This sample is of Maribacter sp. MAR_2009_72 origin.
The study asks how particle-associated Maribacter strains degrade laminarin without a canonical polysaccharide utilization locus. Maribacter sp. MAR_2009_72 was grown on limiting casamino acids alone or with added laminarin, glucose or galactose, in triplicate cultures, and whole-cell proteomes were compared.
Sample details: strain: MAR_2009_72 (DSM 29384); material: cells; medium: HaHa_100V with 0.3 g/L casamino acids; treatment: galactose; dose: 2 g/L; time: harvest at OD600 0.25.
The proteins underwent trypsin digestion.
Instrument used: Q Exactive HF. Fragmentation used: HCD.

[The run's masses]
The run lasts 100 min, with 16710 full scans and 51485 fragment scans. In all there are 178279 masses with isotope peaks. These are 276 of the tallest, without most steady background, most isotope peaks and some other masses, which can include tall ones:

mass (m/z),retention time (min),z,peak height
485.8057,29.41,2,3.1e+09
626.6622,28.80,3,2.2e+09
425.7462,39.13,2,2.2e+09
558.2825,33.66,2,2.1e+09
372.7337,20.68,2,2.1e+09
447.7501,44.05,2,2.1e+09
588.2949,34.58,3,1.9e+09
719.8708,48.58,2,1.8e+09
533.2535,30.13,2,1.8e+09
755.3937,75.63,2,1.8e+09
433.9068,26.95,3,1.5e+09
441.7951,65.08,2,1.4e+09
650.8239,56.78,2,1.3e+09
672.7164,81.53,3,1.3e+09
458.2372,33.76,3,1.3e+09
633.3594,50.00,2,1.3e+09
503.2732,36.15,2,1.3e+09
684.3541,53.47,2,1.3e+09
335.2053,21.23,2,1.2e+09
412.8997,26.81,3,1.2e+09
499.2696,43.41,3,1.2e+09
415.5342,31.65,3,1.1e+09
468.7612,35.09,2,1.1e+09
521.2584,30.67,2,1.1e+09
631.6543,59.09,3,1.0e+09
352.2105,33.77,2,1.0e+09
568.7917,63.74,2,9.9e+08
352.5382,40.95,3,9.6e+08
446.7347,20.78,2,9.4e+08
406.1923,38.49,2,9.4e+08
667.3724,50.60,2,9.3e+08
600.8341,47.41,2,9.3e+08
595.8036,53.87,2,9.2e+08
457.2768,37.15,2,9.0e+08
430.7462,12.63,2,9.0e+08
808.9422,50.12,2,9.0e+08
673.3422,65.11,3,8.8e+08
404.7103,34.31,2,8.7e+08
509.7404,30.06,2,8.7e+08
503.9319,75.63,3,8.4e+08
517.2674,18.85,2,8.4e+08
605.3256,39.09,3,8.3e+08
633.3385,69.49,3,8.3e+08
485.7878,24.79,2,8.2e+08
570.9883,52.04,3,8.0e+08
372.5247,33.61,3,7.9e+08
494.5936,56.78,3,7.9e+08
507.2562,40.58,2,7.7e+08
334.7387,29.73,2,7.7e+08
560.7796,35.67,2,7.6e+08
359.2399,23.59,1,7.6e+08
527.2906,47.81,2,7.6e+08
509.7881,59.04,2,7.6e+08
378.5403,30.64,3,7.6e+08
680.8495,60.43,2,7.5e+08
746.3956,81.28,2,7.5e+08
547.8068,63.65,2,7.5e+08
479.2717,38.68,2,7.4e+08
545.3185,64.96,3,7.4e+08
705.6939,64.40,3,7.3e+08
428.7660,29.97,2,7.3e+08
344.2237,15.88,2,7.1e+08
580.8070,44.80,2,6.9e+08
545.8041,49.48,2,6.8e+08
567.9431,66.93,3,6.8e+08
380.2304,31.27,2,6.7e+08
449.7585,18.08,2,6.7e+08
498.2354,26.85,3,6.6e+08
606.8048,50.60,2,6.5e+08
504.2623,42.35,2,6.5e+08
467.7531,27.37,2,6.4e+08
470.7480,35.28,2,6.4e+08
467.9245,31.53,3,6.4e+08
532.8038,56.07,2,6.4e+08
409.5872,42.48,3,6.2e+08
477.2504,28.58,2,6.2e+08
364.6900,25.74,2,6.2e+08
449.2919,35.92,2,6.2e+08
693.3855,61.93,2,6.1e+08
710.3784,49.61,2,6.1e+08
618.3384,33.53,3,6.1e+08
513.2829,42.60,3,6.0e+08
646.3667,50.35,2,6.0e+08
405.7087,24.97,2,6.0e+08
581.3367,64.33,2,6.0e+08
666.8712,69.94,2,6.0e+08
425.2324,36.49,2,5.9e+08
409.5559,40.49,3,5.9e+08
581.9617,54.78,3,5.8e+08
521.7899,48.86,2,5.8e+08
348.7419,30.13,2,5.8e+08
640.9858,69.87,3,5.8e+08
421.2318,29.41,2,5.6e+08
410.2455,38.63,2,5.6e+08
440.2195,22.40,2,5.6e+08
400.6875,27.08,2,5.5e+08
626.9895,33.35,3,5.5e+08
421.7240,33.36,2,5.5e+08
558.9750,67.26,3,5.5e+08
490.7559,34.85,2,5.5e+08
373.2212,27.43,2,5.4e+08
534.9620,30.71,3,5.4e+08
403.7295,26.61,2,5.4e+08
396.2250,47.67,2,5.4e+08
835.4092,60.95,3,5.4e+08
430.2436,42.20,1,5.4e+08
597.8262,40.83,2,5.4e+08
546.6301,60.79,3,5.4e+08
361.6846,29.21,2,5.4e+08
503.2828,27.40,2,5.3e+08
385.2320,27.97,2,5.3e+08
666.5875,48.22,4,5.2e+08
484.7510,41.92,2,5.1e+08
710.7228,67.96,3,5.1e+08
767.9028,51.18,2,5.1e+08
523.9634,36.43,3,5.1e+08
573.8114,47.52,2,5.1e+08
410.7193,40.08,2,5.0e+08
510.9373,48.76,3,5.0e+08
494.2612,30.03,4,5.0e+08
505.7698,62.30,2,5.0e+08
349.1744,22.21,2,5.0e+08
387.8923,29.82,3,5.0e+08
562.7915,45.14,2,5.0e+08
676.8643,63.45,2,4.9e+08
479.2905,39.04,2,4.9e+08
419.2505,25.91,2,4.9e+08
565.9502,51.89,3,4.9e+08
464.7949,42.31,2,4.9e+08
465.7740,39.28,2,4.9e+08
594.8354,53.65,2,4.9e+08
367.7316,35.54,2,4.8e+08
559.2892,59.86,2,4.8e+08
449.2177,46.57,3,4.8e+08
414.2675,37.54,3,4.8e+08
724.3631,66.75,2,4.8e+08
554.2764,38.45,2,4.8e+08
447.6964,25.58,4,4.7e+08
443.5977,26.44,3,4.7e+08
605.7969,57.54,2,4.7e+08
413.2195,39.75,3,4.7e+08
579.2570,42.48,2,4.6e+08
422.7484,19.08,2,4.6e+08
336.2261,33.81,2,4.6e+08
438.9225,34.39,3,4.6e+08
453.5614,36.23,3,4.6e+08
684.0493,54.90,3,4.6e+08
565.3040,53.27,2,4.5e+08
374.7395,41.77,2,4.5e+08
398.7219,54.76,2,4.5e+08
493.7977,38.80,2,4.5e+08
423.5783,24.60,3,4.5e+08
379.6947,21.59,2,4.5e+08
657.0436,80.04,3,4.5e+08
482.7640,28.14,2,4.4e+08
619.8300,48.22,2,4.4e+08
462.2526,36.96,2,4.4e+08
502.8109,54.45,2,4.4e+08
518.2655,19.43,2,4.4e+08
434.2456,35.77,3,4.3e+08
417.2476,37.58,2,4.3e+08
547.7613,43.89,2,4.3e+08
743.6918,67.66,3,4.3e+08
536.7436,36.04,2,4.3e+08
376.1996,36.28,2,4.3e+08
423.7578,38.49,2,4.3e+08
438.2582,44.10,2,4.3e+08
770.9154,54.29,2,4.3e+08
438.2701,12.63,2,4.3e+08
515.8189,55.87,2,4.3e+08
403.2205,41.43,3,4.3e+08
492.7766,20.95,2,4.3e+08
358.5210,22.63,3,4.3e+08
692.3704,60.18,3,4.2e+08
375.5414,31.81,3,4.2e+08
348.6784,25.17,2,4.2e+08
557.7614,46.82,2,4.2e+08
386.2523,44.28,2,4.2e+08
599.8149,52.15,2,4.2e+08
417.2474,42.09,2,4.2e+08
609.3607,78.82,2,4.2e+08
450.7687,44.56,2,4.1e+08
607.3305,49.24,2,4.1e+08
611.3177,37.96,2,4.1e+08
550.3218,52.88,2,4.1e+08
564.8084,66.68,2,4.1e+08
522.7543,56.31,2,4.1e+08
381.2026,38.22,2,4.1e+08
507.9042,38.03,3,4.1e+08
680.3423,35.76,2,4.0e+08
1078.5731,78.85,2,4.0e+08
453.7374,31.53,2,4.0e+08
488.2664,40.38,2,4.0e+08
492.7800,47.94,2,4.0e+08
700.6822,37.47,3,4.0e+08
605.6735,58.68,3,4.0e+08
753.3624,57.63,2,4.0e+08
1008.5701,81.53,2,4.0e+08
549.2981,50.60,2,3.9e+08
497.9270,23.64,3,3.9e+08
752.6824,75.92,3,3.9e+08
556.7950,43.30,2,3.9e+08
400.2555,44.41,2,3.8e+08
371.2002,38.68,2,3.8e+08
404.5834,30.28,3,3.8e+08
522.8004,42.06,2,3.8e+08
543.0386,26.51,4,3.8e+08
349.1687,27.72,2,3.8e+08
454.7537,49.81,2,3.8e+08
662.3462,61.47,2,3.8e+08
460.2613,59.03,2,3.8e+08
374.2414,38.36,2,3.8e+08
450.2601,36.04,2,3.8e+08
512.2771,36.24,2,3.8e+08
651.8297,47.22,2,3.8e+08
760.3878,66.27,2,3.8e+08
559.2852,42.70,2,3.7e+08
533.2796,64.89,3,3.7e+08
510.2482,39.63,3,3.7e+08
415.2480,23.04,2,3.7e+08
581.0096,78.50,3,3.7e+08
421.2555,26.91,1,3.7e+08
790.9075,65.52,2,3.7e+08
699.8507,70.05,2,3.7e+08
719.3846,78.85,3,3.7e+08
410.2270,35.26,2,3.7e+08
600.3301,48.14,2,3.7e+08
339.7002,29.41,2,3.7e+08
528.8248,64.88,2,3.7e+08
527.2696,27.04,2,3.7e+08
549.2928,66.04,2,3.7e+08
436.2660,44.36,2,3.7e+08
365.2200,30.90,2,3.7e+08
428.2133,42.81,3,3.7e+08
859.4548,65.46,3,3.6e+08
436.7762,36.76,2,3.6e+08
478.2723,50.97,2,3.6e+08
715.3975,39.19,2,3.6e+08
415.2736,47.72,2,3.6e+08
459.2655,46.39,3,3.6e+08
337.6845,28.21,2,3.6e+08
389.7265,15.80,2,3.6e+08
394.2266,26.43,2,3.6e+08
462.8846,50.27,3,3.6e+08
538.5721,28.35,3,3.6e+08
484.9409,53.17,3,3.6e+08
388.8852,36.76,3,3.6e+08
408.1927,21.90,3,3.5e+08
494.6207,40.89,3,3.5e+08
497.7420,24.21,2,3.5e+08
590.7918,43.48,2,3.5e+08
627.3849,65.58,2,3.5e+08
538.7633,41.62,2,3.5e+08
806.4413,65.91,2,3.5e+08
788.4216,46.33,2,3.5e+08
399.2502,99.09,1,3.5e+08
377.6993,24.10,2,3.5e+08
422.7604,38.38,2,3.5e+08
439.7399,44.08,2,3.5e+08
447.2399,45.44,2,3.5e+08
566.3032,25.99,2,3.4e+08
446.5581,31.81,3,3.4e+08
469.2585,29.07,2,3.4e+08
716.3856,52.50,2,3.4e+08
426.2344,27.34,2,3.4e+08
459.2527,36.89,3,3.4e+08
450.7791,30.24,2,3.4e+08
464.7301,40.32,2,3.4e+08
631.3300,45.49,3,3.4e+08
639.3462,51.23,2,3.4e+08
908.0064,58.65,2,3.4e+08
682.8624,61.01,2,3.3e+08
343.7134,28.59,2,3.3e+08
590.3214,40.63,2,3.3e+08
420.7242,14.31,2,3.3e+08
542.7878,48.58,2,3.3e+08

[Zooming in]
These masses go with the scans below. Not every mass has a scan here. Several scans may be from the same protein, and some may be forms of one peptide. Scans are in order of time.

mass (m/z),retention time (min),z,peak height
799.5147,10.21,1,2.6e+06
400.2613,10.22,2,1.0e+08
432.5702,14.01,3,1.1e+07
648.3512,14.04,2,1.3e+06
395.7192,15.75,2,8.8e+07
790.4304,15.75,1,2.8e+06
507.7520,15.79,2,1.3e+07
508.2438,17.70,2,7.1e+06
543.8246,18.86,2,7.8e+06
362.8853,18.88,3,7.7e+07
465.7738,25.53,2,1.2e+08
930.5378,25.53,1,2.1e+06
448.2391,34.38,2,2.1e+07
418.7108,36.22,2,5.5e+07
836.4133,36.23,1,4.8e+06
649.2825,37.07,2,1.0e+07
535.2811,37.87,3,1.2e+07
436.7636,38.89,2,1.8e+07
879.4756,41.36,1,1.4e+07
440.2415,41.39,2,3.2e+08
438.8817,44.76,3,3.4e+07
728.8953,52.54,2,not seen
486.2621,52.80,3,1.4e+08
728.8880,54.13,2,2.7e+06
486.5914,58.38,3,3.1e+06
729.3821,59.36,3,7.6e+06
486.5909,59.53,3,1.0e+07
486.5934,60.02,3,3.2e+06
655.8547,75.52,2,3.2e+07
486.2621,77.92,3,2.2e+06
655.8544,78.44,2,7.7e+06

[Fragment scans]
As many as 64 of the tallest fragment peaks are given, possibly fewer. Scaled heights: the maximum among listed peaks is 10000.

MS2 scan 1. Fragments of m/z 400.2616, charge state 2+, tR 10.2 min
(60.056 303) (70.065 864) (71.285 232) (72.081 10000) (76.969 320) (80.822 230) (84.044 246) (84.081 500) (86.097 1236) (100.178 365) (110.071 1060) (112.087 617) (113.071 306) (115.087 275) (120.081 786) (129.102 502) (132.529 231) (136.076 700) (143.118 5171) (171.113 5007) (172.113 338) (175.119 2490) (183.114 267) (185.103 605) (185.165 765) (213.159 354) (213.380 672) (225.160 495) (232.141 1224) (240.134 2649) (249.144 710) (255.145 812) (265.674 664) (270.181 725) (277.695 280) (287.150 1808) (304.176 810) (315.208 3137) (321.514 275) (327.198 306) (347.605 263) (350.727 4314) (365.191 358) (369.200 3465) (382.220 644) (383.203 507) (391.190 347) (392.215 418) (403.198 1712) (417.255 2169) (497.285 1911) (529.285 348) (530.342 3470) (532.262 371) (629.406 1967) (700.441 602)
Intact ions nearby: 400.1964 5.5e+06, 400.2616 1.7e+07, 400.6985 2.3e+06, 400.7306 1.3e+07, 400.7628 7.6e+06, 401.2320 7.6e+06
Matched peaks:
ion	m/z
imm. V	72.081
imm. K-NH3	84.081
imm. L/I	86.097
imm. R-NH3	112.087
a2	143.118
b2	171.113
y1	175.119
int. VI-CO	185.165
int. VI	213.159
y4++	265.674
b3	270.181
y5++	315.208
y6++	350.727
y3	417.255
y4	530.342
y5	629.406
y6	700.441
Peptide: VAVINKR, probability 0.95
From: Uncharacterized protein (SAMN05192540_0664, A0A1H4JZP9, Maribacter dokdonensis)

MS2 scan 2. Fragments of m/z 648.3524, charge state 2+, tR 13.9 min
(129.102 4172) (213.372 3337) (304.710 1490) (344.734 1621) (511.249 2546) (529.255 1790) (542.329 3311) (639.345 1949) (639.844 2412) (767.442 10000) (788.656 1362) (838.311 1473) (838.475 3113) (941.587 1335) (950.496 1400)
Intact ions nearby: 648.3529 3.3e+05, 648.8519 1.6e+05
Matched peaks:
ion	m/z
y1-H2O	129.102
b5-H2O	511.249
b5	529.255
y5	542.329
precursor-H2O++	639.345
precursor-NH3++	639.844
y7	767.442
y8	838.475
b9	950.496
Peptide: EAEKAPQPVQAK, probability 0.90

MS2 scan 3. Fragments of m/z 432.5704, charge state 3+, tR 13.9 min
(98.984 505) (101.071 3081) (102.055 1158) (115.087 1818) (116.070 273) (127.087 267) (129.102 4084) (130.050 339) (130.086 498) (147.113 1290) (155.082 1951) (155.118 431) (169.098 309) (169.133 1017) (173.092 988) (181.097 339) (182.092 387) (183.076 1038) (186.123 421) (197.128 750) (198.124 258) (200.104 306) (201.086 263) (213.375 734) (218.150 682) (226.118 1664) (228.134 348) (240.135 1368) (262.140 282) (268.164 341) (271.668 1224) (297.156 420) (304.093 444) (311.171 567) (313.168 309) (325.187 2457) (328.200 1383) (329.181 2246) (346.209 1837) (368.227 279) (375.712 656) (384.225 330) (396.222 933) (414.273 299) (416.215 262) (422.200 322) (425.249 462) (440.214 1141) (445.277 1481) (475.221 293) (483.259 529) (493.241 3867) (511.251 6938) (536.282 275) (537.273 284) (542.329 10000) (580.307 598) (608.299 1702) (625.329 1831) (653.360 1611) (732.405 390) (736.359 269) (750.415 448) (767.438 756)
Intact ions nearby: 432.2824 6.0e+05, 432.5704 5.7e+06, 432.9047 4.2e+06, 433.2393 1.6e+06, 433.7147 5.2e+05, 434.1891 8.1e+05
Matched peaks:
ion	m/z
imm. Q	101.071
a1	102.055
y1-H2O	129.102
y1-NH3	130.086
y1	147.113
int. AP	169.098
int. PV-CO	169.133
a2	173.092
b2-H2O	183.076
int. PV	197.128
int. PQ-CO	198.124
int. QA	200.104
b2	201.086
y2	218.150
int. PQ	226.118
int. VQ	228.134
y5++	271.668
int. APQ	297.156
int. QPV	325.187
y3-H2O	328.200
y3-NH3	329.181
y3	346.209
y7-NH3++	375.712
y7++	384.225
int. PVQA	396.222
int. KAPQ	425.249
b4-H2O	440.214
y4	445.277
b5-H2O	511.251
y5	542.329
b6-H2O	608.299
y6-NH3	653.360
b7-H2O	736.359
y7-NH3	750.415
y7	767.438
Peptide: EAEKAPQPVQAK, probability 0.99

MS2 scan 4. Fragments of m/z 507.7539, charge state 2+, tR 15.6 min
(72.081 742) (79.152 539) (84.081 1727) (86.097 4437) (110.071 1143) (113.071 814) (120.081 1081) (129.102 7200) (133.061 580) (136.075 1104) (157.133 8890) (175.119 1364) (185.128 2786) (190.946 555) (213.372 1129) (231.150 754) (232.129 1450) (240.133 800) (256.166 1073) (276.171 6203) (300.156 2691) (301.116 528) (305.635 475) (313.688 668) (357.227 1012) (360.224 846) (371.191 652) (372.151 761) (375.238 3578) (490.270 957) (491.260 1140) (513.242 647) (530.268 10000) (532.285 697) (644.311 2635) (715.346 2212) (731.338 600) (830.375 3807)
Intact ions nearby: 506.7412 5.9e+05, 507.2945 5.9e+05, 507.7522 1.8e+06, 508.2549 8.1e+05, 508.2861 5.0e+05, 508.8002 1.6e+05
Matched peaks:
ion	m/z
imm. L/I	86.097
a2	157.133
y1	175.119
b2	185.128
b3	300.156
int. DAN	301.116
b4	371.191
y5-NH3	513.242
y5	530.268
y6	644.311
y7	715.346
y8	830.375
Peptide: AIDANPSNGR, probability 0.99
From: Uncharacterized protein (SAMN05192540_0664, A0A1H4JZP9, Maribacter dokdonensis)

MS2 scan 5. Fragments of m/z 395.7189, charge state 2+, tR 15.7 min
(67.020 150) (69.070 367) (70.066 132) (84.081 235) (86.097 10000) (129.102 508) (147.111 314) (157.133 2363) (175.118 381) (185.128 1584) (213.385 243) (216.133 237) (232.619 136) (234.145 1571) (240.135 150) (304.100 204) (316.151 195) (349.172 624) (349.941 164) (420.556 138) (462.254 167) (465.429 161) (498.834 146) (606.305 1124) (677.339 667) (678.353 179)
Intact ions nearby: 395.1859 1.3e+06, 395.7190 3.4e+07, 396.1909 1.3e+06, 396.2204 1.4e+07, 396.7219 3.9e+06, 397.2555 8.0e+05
Matched peaks:
ion	m/z
imm. K-NH3	84.081
imm. L/I	86.097
y1-H2O	129.102
y1	147.111
a2	157.133
b2	185.128
y2-H2O	216.133
y2	234.145
int. SID	316.151
y3	349.172
y4	462.254
y6	606.305
y7	677.339
Peptide: IAGSIDSK, probability 0.99
From: Uncharacterized protein (SAMN05192540_0664, A0A1H4JZP9, Maribacter dokdonensis)

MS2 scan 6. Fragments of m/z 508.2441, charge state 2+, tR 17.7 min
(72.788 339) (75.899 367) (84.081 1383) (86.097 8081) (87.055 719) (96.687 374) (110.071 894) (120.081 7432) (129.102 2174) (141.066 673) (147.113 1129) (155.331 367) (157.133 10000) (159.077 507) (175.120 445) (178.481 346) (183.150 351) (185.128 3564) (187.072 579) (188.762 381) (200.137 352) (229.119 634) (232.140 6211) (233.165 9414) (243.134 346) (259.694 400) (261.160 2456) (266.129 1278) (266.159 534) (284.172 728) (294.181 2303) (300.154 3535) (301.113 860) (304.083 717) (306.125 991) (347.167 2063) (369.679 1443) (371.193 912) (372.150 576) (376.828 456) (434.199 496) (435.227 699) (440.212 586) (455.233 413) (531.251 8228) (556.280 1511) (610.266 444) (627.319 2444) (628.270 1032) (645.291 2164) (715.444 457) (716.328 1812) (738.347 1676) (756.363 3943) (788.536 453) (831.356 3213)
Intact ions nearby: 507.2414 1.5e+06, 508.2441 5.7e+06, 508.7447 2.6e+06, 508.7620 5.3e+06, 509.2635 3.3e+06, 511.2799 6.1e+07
Against scan 4, the neutral mass is about 0.98 Da heavier. Recurring here: that scan's b2, b3, b4 and y1. Shifted by that mass: scan 4's y5 to 531.251, y6 to 645.291, y7 to 716.328, y8 to 831.356.
Matched peaks:
ion	m/z
imm. L/I	86.097
imm. N	87.055
a2	157.133
int. DA-CO	159.077
y1	175.120
b2	185.128
int. DA	187.072
int. ID	229.119
y2	232.140
y5++	266.129
b3	300.154
int. DAN	301.113
y3	347.167
b4	371.193
y4	434.199
y5	531.251
y6-NH3	628.270
y6	645.291
y7	716.328
y8	831.356
Peptide: AIDANPSN[Deamidated]GR, probability 0.99
From: Uncharacterized protein (SAMN05192540_0664, A0A1H4JZP9, Maribacter dokdonensis)

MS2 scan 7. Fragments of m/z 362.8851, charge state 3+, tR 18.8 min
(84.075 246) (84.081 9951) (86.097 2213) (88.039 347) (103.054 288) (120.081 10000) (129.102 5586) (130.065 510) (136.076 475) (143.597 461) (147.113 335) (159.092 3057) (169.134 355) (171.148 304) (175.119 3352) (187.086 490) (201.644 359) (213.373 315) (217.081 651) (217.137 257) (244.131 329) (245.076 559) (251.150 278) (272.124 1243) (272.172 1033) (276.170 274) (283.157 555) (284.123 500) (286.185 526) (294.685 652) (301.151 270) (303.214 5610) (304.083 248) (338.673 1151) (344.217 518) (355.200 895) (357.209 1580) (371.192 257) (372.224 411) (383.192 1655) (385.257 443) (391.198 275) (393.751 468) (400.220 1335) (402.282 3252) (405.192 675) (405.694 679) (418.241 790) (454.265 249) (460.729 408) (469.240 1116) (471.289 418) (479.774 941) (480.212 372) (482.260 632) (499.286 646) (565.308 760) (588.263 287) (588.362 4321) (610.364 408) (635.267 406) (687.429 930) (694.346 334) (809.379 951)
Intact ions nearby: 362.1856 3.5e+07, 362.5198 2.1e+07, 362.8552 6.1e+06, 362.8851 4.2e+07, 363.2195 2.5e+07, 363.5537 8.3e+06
Matched peaks:
ion	m/z
imm. K-NH3	84.081
imm. D	88.039
y2-NH3++	143.597
imm. W	159.092
y1	175.119
y3++	201.644
int. GDV	272.124
b3-NH3	284.123
y2-NH3	286.185
y4++	294.685
b3	301.151
y2	303.214
y5++	344.217
precursor-NH3+++	357.209
int. GDVV	371.192
a4	372.224
b4-NH3	383.192
y3-NH3	385.257
y6++	393.751
b4	400.220
y3	402.282
a5	471.289
y8++	479.774
b5-NH3	482.260
b5	499.286
y4	588.362
y5	687.429
Peptide: KGDVVWVKR, probability 0.99
From: Uncharacterized protein (SAMN05192540_0664, A0A1H4JZP9, Maribacter dokdonensis)
Likely co-fragmented peptide: FKDEFDKR, charge 3, m/z 362.19; its peaks: b2 276.170, b3 391.198, y3 418.241, y4 565.308, y5 694.346, y6 809.379

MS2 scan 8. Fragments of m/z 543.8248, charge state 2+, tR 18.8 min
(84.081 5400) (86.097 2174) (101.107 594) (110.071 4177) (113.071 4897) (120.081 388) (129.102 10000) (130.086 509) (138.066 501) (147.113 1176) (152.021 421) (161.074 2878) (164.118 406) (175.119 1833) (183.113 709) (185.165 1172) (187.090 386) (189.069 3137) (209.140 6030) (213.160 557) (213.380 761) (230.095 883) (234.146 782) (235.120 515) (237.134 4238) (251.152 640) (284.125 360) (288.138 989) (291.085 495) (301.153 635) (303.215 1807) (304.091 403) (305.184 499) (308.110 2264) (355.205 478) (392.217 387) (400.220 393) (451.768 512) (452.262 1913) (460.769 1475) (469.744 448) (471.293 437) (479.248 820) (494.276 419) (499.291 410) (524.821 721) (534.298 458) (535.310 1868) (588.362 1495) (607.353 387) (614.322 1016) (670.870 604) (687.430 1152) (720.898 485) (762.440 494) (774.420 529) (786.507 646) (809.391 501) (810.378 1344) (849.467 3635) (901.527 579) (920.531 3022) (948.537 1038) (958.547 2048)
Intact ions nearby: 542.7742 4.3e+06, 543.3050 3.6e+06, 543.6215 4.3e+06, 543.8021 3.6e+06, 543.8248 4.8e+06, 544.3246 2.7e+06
Same neutral mass as scan 7, in a different charge state and at about the same time. Recurring here: that scan's b3, b4, b5, y1, y2, y4 and y5.
Matched peaks:
ion	m/z
imm. K-NH3	84.081
a1	101.107
y1	175.119
b3-NH3	284.125
b3	301.153
y2	303.215
b4	400.220
a5	471.293
b5	499.291
precursor-NH3++	535.310
y4	588.362
y5	687.430
y6	786.507
y7	901.527
y8	958.547
Peptide: KGDVVWVKR, probability 0.90
From: Uncharacterized protein (SAMN05192540_0664, A0A1H4JZP9, Maribacter dokdonensis)
Likely co-fragmented peptide: HVSGLISSASK, charge 2, m/z 543.30; its peaks: y1 147.113, y2 234.146, b2 237.134, y3 305.184, y4 392.217, y5 479.248, b5 494.276, y8 762.440, y9 849.467, y10 948.537

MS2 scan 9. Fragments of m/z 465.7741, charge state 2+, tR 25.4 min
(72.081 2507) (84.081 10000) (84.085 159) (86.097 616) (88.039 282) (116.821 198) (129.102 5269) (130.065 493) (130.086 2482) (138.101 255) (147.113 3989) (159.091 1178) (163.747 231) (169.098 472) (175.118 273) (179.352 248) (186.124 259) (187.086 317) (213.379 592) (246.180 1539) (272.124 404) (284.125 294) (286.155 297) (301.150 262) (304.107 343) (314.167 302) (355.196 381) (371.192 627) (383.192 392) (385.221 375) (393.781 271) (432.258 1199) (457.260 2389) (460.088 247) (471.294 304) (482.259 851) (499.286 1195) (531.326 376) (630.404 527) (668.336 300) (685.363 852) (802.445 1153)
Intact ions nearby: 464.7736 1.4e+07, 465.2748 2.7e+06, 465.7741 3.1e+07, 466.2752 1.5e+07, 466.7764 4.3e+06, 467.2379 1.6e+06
Compared with scan 7, this peptide measures about 156.10 Da lighter. The peaks in common include that scan's b3 and b5. Moved by the same mass: scan 7's y2 to 147.113 (y1 here), y3 to 246.180 (y2 here), y4 to 432.258 (y3 here), y5 to 531.326 (y4 here).
Matched peaks:
ion	m/z
imm. V	72.081
imm. K-NH3	84.081
imm. D	88.039
y1-H2O	129.102
y1-NH3	130.086
y1	147.113
imm. W	159.091
b2-NH3	169.098
b2	186.124
y2	246.180
int. GDV	272.124
b3-NH3	284.125
int. VW	286.155
b3	301.150
int. GDVV	371.192
b4-NH3	383.192
int. VVW	385.221
y3	432.258
precursor-NH3++	457.260
a5	471.294
b5-NH3	482.259
b5	499.286
y4	531.326
y5	630.404
b6-NH3	668.336
b6	685.363
y7	802.445
Peptide: KGDVVWVK, probability 0.99
From: Uncharacterized protein (SAMN05192540_0664, A0A1H4JZP9, Maribacter dokdonensis)

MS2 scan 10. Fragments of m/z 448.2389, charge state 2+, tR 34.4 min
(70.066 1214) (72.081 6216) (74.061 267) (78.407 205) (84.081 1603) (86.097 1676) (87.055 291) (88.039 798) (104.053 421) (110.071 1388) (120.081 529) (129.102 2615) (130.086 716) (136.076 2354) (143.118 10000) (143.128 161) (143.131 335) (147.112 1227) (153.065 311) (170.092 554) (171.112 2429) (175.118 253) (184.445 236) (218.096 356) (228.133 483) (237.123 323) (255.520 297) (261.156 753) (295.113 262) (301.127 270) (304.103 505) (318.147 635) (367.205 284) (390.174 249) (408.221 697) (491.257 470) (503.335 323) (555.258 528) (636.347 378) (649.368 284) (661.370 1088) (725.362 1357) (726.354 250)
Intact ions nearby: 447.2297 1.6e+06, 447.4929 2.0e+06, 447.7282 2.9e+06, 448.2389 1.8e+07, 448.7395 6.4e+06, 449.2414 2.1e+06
Matched peaks:
ion	m/z
imm. V	72.081
imm. K-NH3	84.081
imm. L/I	86.097
imm. N	87.055
imm. M	104.053
imm. F	120.081
y1-H2O	129.102
y1-NH3	130.086
a2	143.118
y1	147.112
b2	171.112
b3	228.133
y2	261.156
int. GLM[Oxidation]	318.147
y3	408.221
y4-CH4SO	491.257
y4	555.258
y6	725.362
Peptide: AVGLM[Oxidation]FNK, probability 0.99
From: Uncharacterized protein (SAMN05192540_0664, A0A1H4JZP9, Maribacter dokdonensis)

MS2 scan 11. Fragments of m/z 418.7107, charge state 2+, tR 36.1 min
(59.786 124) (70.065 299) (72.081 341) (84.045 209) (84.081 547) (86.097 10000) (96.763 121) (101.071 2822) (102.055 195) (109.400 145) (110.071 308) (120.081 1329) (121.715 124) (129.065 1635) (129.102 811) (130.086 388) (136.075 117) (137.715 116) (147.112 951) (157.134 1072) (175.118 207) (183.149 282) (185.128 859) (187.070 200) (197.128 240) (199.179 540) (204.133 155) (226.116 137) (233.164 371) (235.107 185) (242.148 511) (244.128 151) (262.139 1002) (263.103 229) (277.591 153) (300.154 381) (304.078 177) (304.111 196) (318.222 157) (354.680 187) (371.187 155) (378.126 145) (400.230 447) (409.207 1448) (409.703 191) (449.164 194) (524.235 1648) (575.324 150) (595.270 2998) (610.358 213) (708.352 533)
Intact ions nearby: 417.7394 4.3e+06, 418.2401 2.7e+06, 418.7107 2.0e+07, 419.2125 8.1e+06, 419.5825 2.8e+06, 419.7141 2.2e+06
Matched peaks:
ion	m/z
imm. K-NH3	84.081
imm. L/I	86.097
a2	101.071
imm. F	120.081
b2	129.065
y1-H2O	129.102
y1-NH3	130.086
y1	147.112
int. AL-CO	157.134
int. AL	185.128
int. AD	187.070
int. DF-CO	235.107
b3	242.148
y2-H2O	244.128
y2	262.139
int. DF	263.103
int. LAD	300.154
y6++	354.680
int. DFD	378.126
y3	409.207
precursor-H2O++	409.703
int. ADFD	449.164
y4	524.235
y5	595.270
y6	708.352
Peptide: GALADFDK, probability 0.99
From: Uncharacterized protein (SAMN05192540_0664, A0A1H4JZP9, Maribacter dokdonensis)

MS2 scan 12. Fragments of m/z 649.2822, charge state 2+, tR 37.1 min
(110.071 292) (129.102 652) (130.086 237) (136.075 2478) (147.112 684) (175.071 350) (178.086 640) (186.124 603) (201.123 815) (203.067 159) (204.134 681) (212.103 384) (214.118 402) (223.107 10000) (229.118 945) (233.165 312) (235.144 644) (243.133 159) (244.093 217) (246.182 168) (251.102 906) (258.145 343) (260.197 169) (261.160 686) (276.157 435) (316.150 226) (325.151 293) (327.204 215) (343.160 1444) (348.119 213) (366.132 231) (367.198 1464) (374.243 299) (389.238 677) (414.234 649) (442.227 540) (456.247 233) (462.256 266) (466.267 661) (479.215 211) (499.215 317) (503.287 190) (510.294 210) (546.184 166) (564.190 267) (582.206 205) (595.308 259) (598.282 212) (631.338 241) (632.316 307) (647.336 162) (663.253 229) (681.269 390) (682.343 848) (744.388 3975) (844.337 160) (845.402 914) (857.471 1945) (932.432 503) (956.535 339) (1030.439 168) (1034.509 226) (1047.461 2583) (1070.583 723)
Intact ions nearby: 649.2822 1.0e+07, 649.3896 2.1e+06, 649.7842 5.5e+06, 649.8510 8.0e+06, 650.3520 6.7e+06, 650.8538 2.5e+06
Matched peaks:
ion	m/z
y1-H2O	129.102
y1-NH3	130.086
imm. Y	136.075
y1	147.112
int. N[Deamidated]S-CO	175.071
y2-H2O	186.124
int. EV-CO	201.123
int. N[Deamidated]S	203.067
y2	204.134
a2	223.107
int. EV	229.118
b2	251.102
int. SEV	316.150
b3-H2O	348.119
b3	366.132
y3	367.198
y4	466.267
int. YSEV	479.215
y5	595.308
y6	682.343
y7	845.402
y8	932.432
y9-NH3	1030.439
y9	1047.461
Peptide: SYN[Deamidated]SYSEVYGK, probability 0.99
From: Uncharacterized protein (SAMN05192540_0664, A0A1H4JZP9, Maribacter dokdonensis)

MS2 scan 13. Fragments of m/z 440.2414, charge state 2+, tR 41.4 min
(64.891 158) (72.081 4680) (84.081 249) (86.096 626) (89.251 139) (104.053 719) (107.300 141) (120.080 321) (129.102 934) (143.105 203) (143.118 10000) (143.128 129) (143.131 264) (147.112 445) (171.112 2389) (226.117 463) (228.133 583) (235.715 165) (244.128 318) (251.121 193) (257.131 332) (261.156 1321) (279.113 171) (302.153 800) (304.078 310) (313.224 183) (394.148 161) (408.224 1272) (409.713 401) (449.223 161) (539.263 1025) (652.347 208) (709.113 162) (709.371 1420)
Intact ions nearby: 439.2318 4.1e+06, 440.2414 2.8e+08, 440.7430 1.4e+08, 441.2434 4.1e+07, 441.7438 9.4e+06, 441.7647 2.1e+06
Relative to scan 10, this peptide measures about 16.00 Da lighter. Shared peaks include that scan's b2, b3, y1, y2 and y3. Shifted by that mass: scan 10's y4 to 539.263, y6 to 709.371.
Matched peaks:
ion	m/z
imm. V	72.081
imm. K-NH3	84.081
imm. L/I	86.096
imm. M	104.053
imm. F	120.080
y1-H2O	129.102
a2	143.118
y1	147.112
b2	171.112
b3	228.133
y2-NH3	244.128
int. MF-CO	251.121
y2	261.156
int. MF	279.113
int. GLM	302.153
y3	408.224
int. GLMF	449.223
y4	539.263
y5	652.347
y6	709.371
Peptide: AVGLMFNK, probability 0.99
From: Uncharacterized protein (SAMN05192540_0664, A0A1H4JZP9, Maribacter dokdonensis)

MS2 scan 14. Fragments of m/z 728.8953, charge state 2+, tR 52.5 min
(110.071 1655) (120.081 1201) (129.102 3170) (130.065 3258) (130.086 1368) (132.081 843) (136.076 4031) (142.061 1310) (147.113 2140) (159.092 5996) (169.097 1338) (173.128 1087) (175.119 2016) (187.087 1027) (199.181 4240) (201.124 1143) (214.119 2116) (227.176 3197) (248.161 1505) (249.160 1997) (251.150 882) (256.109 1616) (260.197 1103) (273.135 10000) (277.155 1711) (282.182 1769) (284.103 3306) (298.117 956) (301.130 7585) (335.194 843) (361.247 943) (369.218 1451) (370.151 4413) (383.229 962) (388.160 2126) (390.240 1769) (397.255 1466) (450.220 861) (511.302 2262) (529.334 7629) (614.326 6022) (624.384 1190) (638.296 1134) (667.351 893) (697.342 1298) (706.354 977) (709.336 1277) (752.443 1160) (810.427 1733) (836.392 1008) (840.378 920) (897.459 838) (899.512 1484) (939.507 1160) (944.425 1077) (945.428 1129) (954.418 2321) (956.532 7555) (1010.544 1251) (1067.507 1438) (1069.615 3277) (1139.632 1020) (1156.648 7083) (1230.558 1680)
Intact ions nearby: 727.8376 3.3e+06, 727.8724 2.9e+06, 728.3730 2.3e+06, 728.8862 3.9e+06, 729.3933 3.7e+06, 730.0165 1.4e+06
Matched peaks:
ion	m/z
imm. H	110.071
imm. F	120.081
y1-H2O	129.102
y1-NH3	130.086
y1	147.113
imm. W	159.092
int. SL-CO	173.128
int. SL	201.124
int. HI	251.150
y2	260.197
a2	273.135
b2-NH3	284.103
b2	301.130
b3-H2O	370.151
b3	388.160
y3	397.255
y4	511.302
y5	624.384
y6	752.443
y7	899.512
y8-NH3	939.507
y8	956.532
y9	1069.615
y10-NH3	1139.632
y10	1156.648
Peptide: NWSLGFQINHIK, probability 0.90

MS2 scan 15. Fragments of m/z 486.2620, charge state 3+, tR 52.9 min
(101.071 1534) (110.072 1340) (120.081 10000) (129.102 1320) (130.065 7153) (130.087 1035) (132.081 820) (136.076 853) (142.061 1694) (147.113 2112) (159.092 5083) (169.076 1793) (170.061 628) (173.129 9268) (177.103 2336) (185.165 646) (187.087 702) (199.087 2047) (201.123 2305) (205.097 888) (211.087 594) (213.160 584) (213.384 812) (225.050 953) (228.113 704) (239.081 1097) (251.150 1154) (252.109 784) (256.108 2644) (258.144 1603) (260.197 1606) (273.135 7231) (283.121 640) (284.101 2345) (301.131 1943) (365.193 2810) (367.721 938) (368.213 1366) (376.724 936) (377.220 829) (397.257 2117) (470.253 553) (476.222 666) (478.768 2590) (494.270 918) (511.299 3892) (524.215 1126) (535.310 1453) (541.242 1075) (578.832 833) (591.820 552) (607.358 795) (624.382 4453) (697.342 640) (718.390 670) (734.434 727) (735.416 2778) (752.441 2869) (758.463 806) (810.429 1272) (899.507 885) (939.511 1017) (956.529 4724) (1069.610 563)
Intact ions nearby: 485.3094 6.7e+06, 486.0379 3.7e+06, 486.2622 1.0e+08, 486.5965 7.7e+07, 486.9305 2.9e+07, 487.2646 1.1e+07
The same neutral mass as scan 14, in a different charge state and at about the same time. The peaks in common include scan 14's y2, y3, y4, y5, y6, y7, y8 and y9.
Matched peaks:
ion	m/z
imm. Q	101.071
imm. H	110.072
imm. F	120.081
y1-H2O	129.102
y1-NH3	130.087
y1	147.113
imm. W	159.092
int. SL-CO	173.129
int. GF-CO	177.103
int. SL	201.123
int. GF	205.097
int. HI	251.150
int. NH	252.109
int. SLG	258.144
y2	260.197
a2	273.135
b2-H2O	283.121
b2-NH3	284.101
b2	301.131
int. INH	365.193
y6-NH3++	368.213
y6++	376.724
y3	397.257
y8-NH3++	470.253
y8++	478.768
y4-NH3	494.270
y4	511.299
y9++	535.310
b5-NH3	541.242
y10++	578.832
y5-NH3	607.358
y5	624.382
y6-NH3	735.416
y6	752.441
y7	899.507
y8-NH3	939.511
y8	956.529
y9	1069.610
Peptide: NWSLGFQINHIK, probability 0.99

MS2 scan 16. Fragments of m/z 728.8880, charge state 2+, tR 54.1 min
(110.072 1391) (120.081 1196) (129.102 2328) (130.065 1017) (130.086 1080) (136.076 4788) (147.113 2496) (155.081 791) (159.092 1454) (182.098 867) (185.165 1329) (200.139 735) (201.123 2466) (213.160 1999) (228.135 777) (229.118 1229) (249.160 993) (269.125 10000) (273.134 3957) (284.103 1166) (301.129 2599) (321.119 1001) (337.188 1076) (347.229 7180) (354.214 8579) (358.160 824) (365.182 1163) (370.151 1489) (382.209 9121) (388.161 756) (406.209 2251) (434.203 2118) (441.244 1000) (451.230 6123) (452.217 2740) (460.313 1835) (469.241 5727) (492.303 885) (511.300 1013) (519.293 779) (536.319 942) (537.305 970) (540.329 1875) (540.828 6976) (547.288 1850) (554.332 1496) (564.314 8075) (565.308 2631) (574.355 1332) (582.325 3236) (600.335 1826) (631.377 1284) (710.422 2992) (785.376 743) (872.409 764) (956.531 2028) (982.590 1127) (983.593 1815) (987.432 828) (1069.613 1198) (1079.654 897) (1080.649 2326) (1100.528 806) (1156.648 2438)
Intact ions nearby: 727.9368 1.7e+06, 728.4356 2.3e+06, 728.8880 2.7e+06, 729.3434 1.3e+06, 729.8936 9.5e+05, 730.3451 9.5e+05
Same neutral mass as scan 15, at another charge. The peaks in common include that scan's b2, y1, y4, y8 and y9.
Matched peaks:
ion	m/z
imm. H	110.072
imm. F	120.081
y1-H2O	129.102
y1-NH3	130.086
y1	147.113
imm. W	159.092
a2	273.134
b2-NH3	284.103
b2	301.129
b3-H2O	370.151
b3	388.161
y4	511.300
y8	956.531
y9	1069.613
y10	1156.648
Peptide: NWSLGFQINHIK, probability 0.90

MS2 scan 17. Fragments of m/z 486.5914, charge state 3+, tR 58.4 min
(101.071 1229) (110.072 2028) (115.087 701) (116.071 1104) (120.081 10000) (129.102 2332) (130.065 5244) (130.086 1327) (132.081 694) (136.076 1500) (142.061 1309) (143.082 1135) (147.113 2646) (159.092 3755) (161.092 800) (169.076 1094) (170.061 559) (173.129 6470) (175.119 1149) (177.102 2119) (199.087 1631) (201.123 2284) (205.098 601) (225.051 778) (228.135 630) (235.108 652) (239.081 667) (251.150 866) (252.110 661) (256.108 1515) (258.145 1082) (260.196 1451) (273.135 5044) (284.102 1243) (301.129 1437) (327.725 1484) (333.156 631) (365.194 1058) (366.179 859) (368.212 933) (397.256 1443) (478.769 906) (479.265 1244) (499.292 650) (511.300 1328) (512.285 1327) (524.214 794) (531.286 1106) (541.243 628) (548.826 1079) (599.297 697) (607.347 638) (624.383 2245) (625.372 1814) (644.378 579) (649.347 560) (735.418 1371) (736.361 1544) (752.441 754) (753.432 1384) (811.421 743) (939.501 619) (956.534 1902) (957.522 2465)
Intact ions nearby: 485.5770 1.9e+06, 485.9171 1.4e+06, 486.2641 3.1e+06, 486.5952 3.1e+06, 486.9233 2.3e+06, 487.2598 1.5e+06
Matched peaks:
ion	m/z
imm. Q	101.071
imm. H	110.072
imm. F	120.081
y1-H2O	129.102
y1-NH3	130.086
y1	147.113
imm. W	159.092
int. SL-CO	173.129
int. GF-CO	177.102
int. SL	201.123
int. GF	205.098
int. IN	228.135
int. HI	251.150
int. NH	252.110
int. SLG	258.145
y2	260.196
a2	273.135
b2-NH3	284.102
b2	301.129
int. GFQ	333.156
int. INH	365.194
y6-NH3++	368.212
y3	397.256
y8++	478.769
y4	511.300
b5-NH3	541.243
b10++	599.297
y5	624.383
y6-NH3	735.418
y6	752.441
y8-NH3	939.501
y8	956.534
Peptide: NWSLGFQINHIK at M+1, probability 0.75; or NWSLGFQ[Deamidated]INHIK, probability 0.10; or none of these, probability 0.15
A deamidated peptide is hard to tell from a heavier isotope of the unmodified one.

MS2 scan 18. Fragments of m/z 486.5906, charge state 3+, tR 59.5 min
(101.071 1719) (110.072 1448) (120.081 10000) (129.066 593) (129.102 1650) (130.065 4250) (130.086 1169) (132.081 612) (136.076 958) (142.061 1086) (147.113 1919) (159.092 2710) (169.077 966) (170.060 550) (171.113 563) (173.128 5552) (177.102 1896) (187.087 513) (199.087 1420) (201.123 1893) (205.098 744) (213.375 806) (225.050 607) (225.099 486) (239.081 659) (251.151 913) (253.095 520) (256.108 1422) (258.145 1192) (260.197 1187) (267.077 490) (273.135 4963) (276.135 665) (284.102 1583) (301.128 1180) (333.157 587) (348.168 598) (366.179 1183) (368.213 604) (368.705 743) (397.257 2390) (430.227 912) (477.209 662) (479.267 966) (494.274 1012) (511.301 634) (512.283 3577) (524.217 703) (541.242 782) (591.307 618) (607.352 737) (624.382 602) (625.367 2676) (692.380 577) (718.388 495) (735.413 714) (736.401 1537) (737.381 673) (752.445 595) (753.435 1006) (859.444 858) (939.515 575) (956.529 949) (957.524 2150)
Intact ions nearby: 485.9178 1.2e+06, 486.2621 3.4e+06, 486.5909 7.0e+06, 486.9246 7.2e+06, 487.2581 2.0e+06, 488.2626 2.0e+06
Relative to scan 14, the neutral mass is about 0.97 Da heavier. Recurring here: that scan's b2, y1, y2 and y3. Shifted by that mass: that scan's y4 to 512.283, y5 to 625.367, y8 to 957.524.
Matched peaks:
ion	m/z
imm. Q	101.071
imm. H	110.072
imm. F	120.081
y1-H2O	129.102
y1-NH3	130.086
y1	147.113
imm. W	159.092
int. LG	171.113
int. SL-CO	173.128
int. GF-CO	177.102
int. SL	201.123
int. GF	205.098
int. N[Deamidated]H-CO	225.099
int. HI	251.151
int. N[Deamidated]H	253.095
int. SLG	258.145
y2	260.197
a2	273.135
int. FQ	276.135
b2-NH3	284.102
b2	301.128
int. GFQ	333.157
int. IN[Deamidated]H	366.179
y6-NH3++	368.705
y3	397.257
y8++	479.267
y4-H2O	494.274
y4	512.283
b5-NH3	541.242
y5	625.367
y6-NH3	736.401
y8	957.524
Peptide: NWSLGFQIN[Deamidated]HIK, probability 0.95

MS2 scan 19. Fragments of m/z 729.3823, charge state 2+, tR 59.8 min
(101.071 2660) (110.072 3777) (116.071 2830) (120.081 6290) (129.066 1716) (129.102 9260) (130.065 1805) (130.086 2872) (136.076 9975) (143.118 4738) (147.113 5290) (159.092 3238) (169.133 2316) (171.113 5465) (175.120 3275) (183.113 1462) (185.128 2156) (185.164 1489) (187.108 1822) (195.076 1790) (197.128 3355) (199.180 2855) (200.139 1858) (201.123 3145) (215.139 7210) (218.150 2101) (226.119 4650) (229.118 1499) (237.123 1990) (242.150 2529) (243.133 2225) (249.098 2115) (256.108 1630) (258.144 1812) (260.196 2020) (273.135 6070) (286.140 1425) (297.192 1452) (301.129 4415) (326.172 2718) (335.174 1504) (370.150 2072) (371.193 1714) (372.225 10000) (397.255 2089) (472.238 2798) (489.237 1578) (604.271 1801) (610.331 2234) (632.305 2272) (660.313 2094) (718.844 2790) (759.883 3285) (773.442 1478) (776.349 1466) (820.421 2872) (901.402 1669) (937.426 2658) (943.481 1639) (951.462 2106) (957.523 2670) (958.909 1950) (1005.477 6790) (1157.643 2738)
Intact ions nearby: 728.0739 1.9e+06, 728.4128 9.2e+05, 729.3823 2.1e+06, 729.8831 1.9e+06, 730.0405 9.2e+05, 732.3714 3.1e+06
Matched peaks:
ion	m/z
imm. Q	101.071
imm. H	110.072
imm. F	120.081
y1-H2O	129.102
y1-NH3	130.086
y1	147.113
imm. W	159.092
int. SLG	258.144
y2	260.196
a2	273.135
b2	301.129
b3-H2O	370.150
y3	397.255
y8	957.523
y10	1157.643
Peptide: NWSLGFQIN[Deamidated]HIK, probability 0.40; or NWSLGFQ[Deamidated]INHIK, probability 0.15; or none of these, probability 0.45
The doubt is over which residue is modified.

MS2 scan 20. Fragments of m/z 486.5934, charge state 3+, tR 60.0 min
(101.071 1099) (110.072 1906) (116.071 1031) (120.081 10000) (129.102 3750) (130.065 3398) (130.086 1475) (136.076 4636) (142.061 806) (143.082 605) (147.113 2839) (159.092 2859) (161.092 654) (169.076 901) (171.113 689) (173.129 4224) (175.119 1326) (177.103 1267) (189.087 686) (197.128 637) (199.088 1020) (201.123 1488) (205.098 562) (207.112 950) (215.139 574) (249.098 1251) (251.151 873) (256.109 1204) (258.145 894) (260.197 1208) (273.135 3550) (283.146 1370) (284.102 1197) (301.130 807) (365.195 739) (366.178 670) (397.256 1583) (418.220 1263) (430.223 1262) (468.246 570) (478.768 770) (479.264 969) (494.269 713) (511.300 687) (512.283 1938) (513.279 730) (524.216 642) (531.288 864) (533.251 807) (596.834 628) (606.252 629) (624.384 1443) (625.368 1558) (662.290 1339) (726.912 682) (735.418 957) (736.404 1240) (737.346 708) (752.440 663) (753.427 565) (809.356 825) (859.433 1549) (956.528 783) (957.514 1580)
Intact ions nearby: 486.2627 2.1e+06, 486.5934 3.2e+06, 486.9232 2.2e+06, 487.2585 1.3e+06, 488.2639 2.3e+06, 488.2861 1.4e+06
Same precursor as scan 18. Recurring here: that scan's b2, y1, y2, y3, y4, y5, y8 and y8++.
Matched peaks:
ion	m/z
imm. Q	101.071
imm. H	110.072
imm. F	120.081
y1-H2O	129.102
y1-NH3	130.086
y1	147.113
imm. W	159.092
int. SLG	258.145
y2	260.197
a2	273.135
b2-NH3	284.102
b2	301.130
int. IN[Deamidated]H	366.178
y3	397.256
y8++	479.264
y4-H2O	494.269
y4	512.283
y5	625.368
y6-NH3	736.404
y6	753.427
y8	957.514
Peptide: NWSLGFQIN[Deamidated]HIK, probability 0.65; or NWSLGFQINHIK at M+1, probability 0.15; or none of these, probability 0.20
A deamidated peptide is hard to tell from a heavier isotope of the unmodified one.

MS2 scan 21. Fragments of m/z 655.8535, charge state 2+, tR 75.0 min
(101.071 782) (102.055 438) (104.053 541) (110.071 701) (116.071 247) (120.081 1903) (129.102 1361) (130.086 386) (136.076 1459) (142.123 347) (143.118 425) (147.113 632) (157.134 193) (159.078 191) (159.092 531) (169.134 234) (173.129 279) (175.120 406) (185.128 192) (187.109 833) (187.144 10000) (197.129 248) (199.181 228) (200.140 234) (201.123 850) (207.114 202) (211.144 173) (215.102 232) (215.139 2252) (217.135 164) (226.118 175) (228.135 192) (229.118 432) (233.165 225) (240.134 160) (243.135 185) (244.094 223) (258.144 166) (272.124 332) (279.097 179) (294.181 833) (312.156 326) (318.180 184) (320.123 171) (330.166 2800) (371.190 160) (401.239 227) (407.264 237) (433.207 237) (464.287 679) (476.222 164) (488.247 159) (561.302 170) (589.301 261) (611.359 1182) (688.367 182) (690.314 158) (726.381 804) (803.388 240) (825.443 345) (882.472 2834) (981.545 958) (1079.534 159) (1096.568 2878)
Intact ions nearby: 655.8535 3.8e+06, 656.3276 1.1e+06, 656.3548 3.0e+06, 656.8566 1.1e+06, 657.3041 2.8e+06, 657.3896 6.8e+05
Matched peaks:
ion	m/z
imm. F	120.081
y1-H2O	129.102
y1-NH3	130.086
y1	147.113
int. DV-CO	187.109
a2	187.144
b2-H2O	197.129
int. ID-CO	201.123
int. DV	215.102
b2	215.139
int. ID	229.118
int. DVG	272.124
y2	294.181
b3-H2O	312.156
int. FGL	318.180
int. DFG	320.123
b3	330.166
int. DVGV	371.190
y3	407.264
int. DFGL	433.207
y4	464.287
y5	611.359
y6	726.381
y7	825.443
y8	882.472
y9	981.545
y10-NH3	1079.534
y10	1096.568
Peptide: TIDVGVDFGLFK, probability 0.99

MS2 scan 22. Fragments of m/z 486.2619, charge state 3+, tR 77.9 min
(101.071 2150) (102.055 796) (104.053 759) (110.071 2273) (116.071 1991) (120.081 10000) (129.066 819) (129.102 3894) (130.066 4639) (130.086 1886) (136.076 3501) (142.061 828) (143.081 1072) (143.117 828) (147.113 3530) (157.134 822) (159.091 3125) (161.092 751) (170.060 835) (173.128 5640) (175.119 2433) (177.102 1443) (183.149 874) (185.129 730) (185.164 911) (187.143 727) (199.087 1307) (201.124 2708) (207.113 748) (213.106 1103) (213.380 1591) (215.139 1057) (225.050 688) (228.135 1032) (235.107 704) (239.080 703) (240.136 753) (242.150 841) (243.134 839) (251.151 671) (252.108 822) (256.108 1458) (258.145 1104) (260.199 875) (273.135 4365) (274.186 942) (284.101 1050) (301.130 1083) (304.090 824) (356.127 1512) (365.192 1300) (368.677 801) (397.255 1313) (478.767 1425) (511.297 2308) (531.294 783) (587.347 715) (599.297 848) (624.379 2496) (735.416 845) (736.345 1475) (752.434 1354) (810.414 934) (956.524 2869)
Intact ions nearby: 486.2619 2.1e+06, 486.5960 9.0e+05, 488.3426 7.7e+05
The same precursor as scan 15, but 25 min later. The peaks in common include scan 15's y1, y2, y3, y4, y5, y6, y8 and y8++.
Matched peaks:
ion	m/z
imm. Q	101.071
imm. H	110.071
imm. F	120.081
y1-H2O	129.102
y1-NH3	130.086
y1	147.113
imm. W	159.091
int. SLG	258.145
y2	260.199
a2	273.135
b2-NH3	284.101
b2	301.130
int. INH	365.192
y3	397.255
y8++	478.767
y4	511.297
b10++	599.297
y5	624.379
y6-NH3	735.416
y6	752.434
y8	956.524
Peptide: NWSLGFQINHIK, probability 0.99

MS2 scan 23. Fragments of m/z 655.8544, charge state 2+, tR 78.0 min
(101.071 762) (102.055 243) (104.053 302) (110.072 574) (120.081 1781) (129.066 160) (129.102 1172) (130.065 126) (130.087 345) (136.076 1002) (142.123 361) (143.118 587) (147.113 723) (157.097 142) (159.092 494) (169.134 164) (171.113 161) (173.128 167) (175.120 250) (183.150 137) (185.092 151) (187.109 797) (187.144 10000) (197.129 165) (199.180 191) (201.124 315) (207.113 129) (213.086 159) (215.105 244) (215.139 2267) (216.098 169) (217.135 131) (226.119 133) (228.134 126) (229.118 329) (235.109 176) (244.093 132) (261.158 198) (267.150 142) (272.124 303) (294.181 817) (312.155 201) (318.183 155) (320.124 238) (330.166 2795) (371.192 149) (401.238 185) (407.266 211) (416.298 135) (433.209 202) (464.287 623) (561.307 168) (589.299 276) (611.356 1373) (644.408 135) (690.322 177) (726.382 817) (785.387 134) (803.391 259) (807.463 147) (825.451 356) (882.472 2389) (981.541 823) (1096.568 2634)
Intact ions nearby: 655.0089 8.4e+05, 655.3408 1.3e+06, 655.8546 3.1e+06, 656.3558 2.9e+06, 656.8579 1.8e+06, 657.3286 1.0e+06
The same precursor as scan 21, but 3 min later. Recurring here: that scan's y3, y4, y5, y6, y7, y8, y9 and y10.
Matched peaks:
ion	m/z
imm. F	120.081
y1-H2O	129.102
y1-NH3	130.087
int. GL-CO	143.118
y1	147.113
int. VG	157.097
int. GL	171.113
int. DV-CO	187.109
a2	187.144
b2-H2O	197.129
int. ID-CO	201.124
int. DV	215.105
b2	215.139
int. ID	229.118
int. LF	261.158
int. DVG	272.124
y2	294.181
b3-H2O	312.155
int. FGL	318.183
int. DFG	320.124
b3	330.166
int. DVGV	371.192
y3	407.266
int. DFGL	433.209
y4	464.287
y5	611.356
y6	726.382
y7	825.451
y8	882.472
y9	981.541
y10	1096.568
Peptide: TIDVGVDFGLFK, probability 0.99

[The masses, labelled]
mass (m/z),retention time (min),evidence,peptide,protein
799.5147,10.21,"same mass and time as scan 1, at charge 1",VAVINKR,Uncharacterized protein (A0A1H4JZP9)
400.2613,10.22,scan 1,VAVINKR,Uncharacterized protein (A0A1H4JZP9)
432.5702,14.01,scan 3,EAEKAPQPVQAK,-
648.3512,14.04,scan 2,EAEKAPQPVQAK,-
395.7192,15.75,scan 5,IAGSIDSK,Uncharacterized protein (A0A1H4JZP9)
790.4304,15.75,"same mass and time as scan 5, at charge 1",IAGSIDSK,Uncharacterized protein (A0A1H4JZP9)
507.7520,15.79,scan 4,AIDANPSNGR,Uncharacterized protein (A0A1H4JZP9)
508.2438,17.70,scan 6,AIDANPSN[Deamidated]GR,Uncharacterized protein (A0A1H4JZP9)
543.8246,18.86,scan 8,KGDVVWVKR,Uncharacterized protein (A0A1H4JZP9)
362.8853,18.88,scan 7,KGDVVWVKR,Uncharacterized protein (A0A1H4JZP9)
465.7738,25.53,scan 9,KGDVVWVK,Uncharacterized protein (A0A1H4JZP9)
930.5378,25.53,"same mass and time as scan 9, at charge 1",KGDVVWVK,Uncharacterized protein (A0A1H4JZP9)
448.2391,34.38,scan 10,AVGLM[Oxidation]FNK,Uncharacterized protein (A0A1H4JZP9)
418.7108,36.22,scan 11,GALADFDK,Uncharacterized protein (A0A1H4JZP9)
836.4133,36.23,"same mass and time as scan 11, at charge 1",GALADFDK,Uncharacterized protein (A0A1H4JZP9)
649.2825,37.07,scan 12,SYN[Deamidated]SYSEVYGK,Uncharacterized protein (A0A1H4JZP9)
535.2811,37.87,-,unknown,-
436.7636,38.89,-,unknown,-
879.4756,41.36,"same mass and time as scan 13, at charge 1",AVGLMFNK,Uncharacterized protein (A0A1H4JZP9)
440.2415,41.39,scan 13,AVGLMFNK,Uncharacterized protein (A0A1H4JZP9)
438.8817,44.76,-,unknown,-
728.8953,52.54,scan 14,NWSLGFQINHIK,-
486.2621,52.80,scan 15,NWSLGFQINHIK,-
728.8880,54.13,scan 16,NWSLGFQINHIK,-
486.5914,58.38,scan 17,NWSLGFQINHIK at M+1 (uncertain),-
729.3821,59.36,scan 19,NWSLGFQIN[Deamidated]HIK (only a guess),-
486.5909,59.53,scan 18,NWSLGFQIN[Deamidated]HIK,-
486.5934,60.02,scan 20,NWSLGFQIN[Deamidated]HIK (uncertain),-
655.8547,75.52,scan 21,TIDVGVDFGLFK,-
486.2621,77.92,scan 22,NWSLGFQINHIK,-
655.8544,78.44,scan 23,TIDVGVDFGLFK,-

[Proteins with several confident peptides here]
- Scans 1, 4, 5, 6, 7, 8, 9, 10, 11, 12 and 13: 8 peptides of Uncharacterized protein (SAMN05192540_0664, A0A1H4JZP9, Maribacter dokdonensis). These scans cover residues 217-235, 257-273, 313-320, 338-344 and 358-367 of its 457 residues.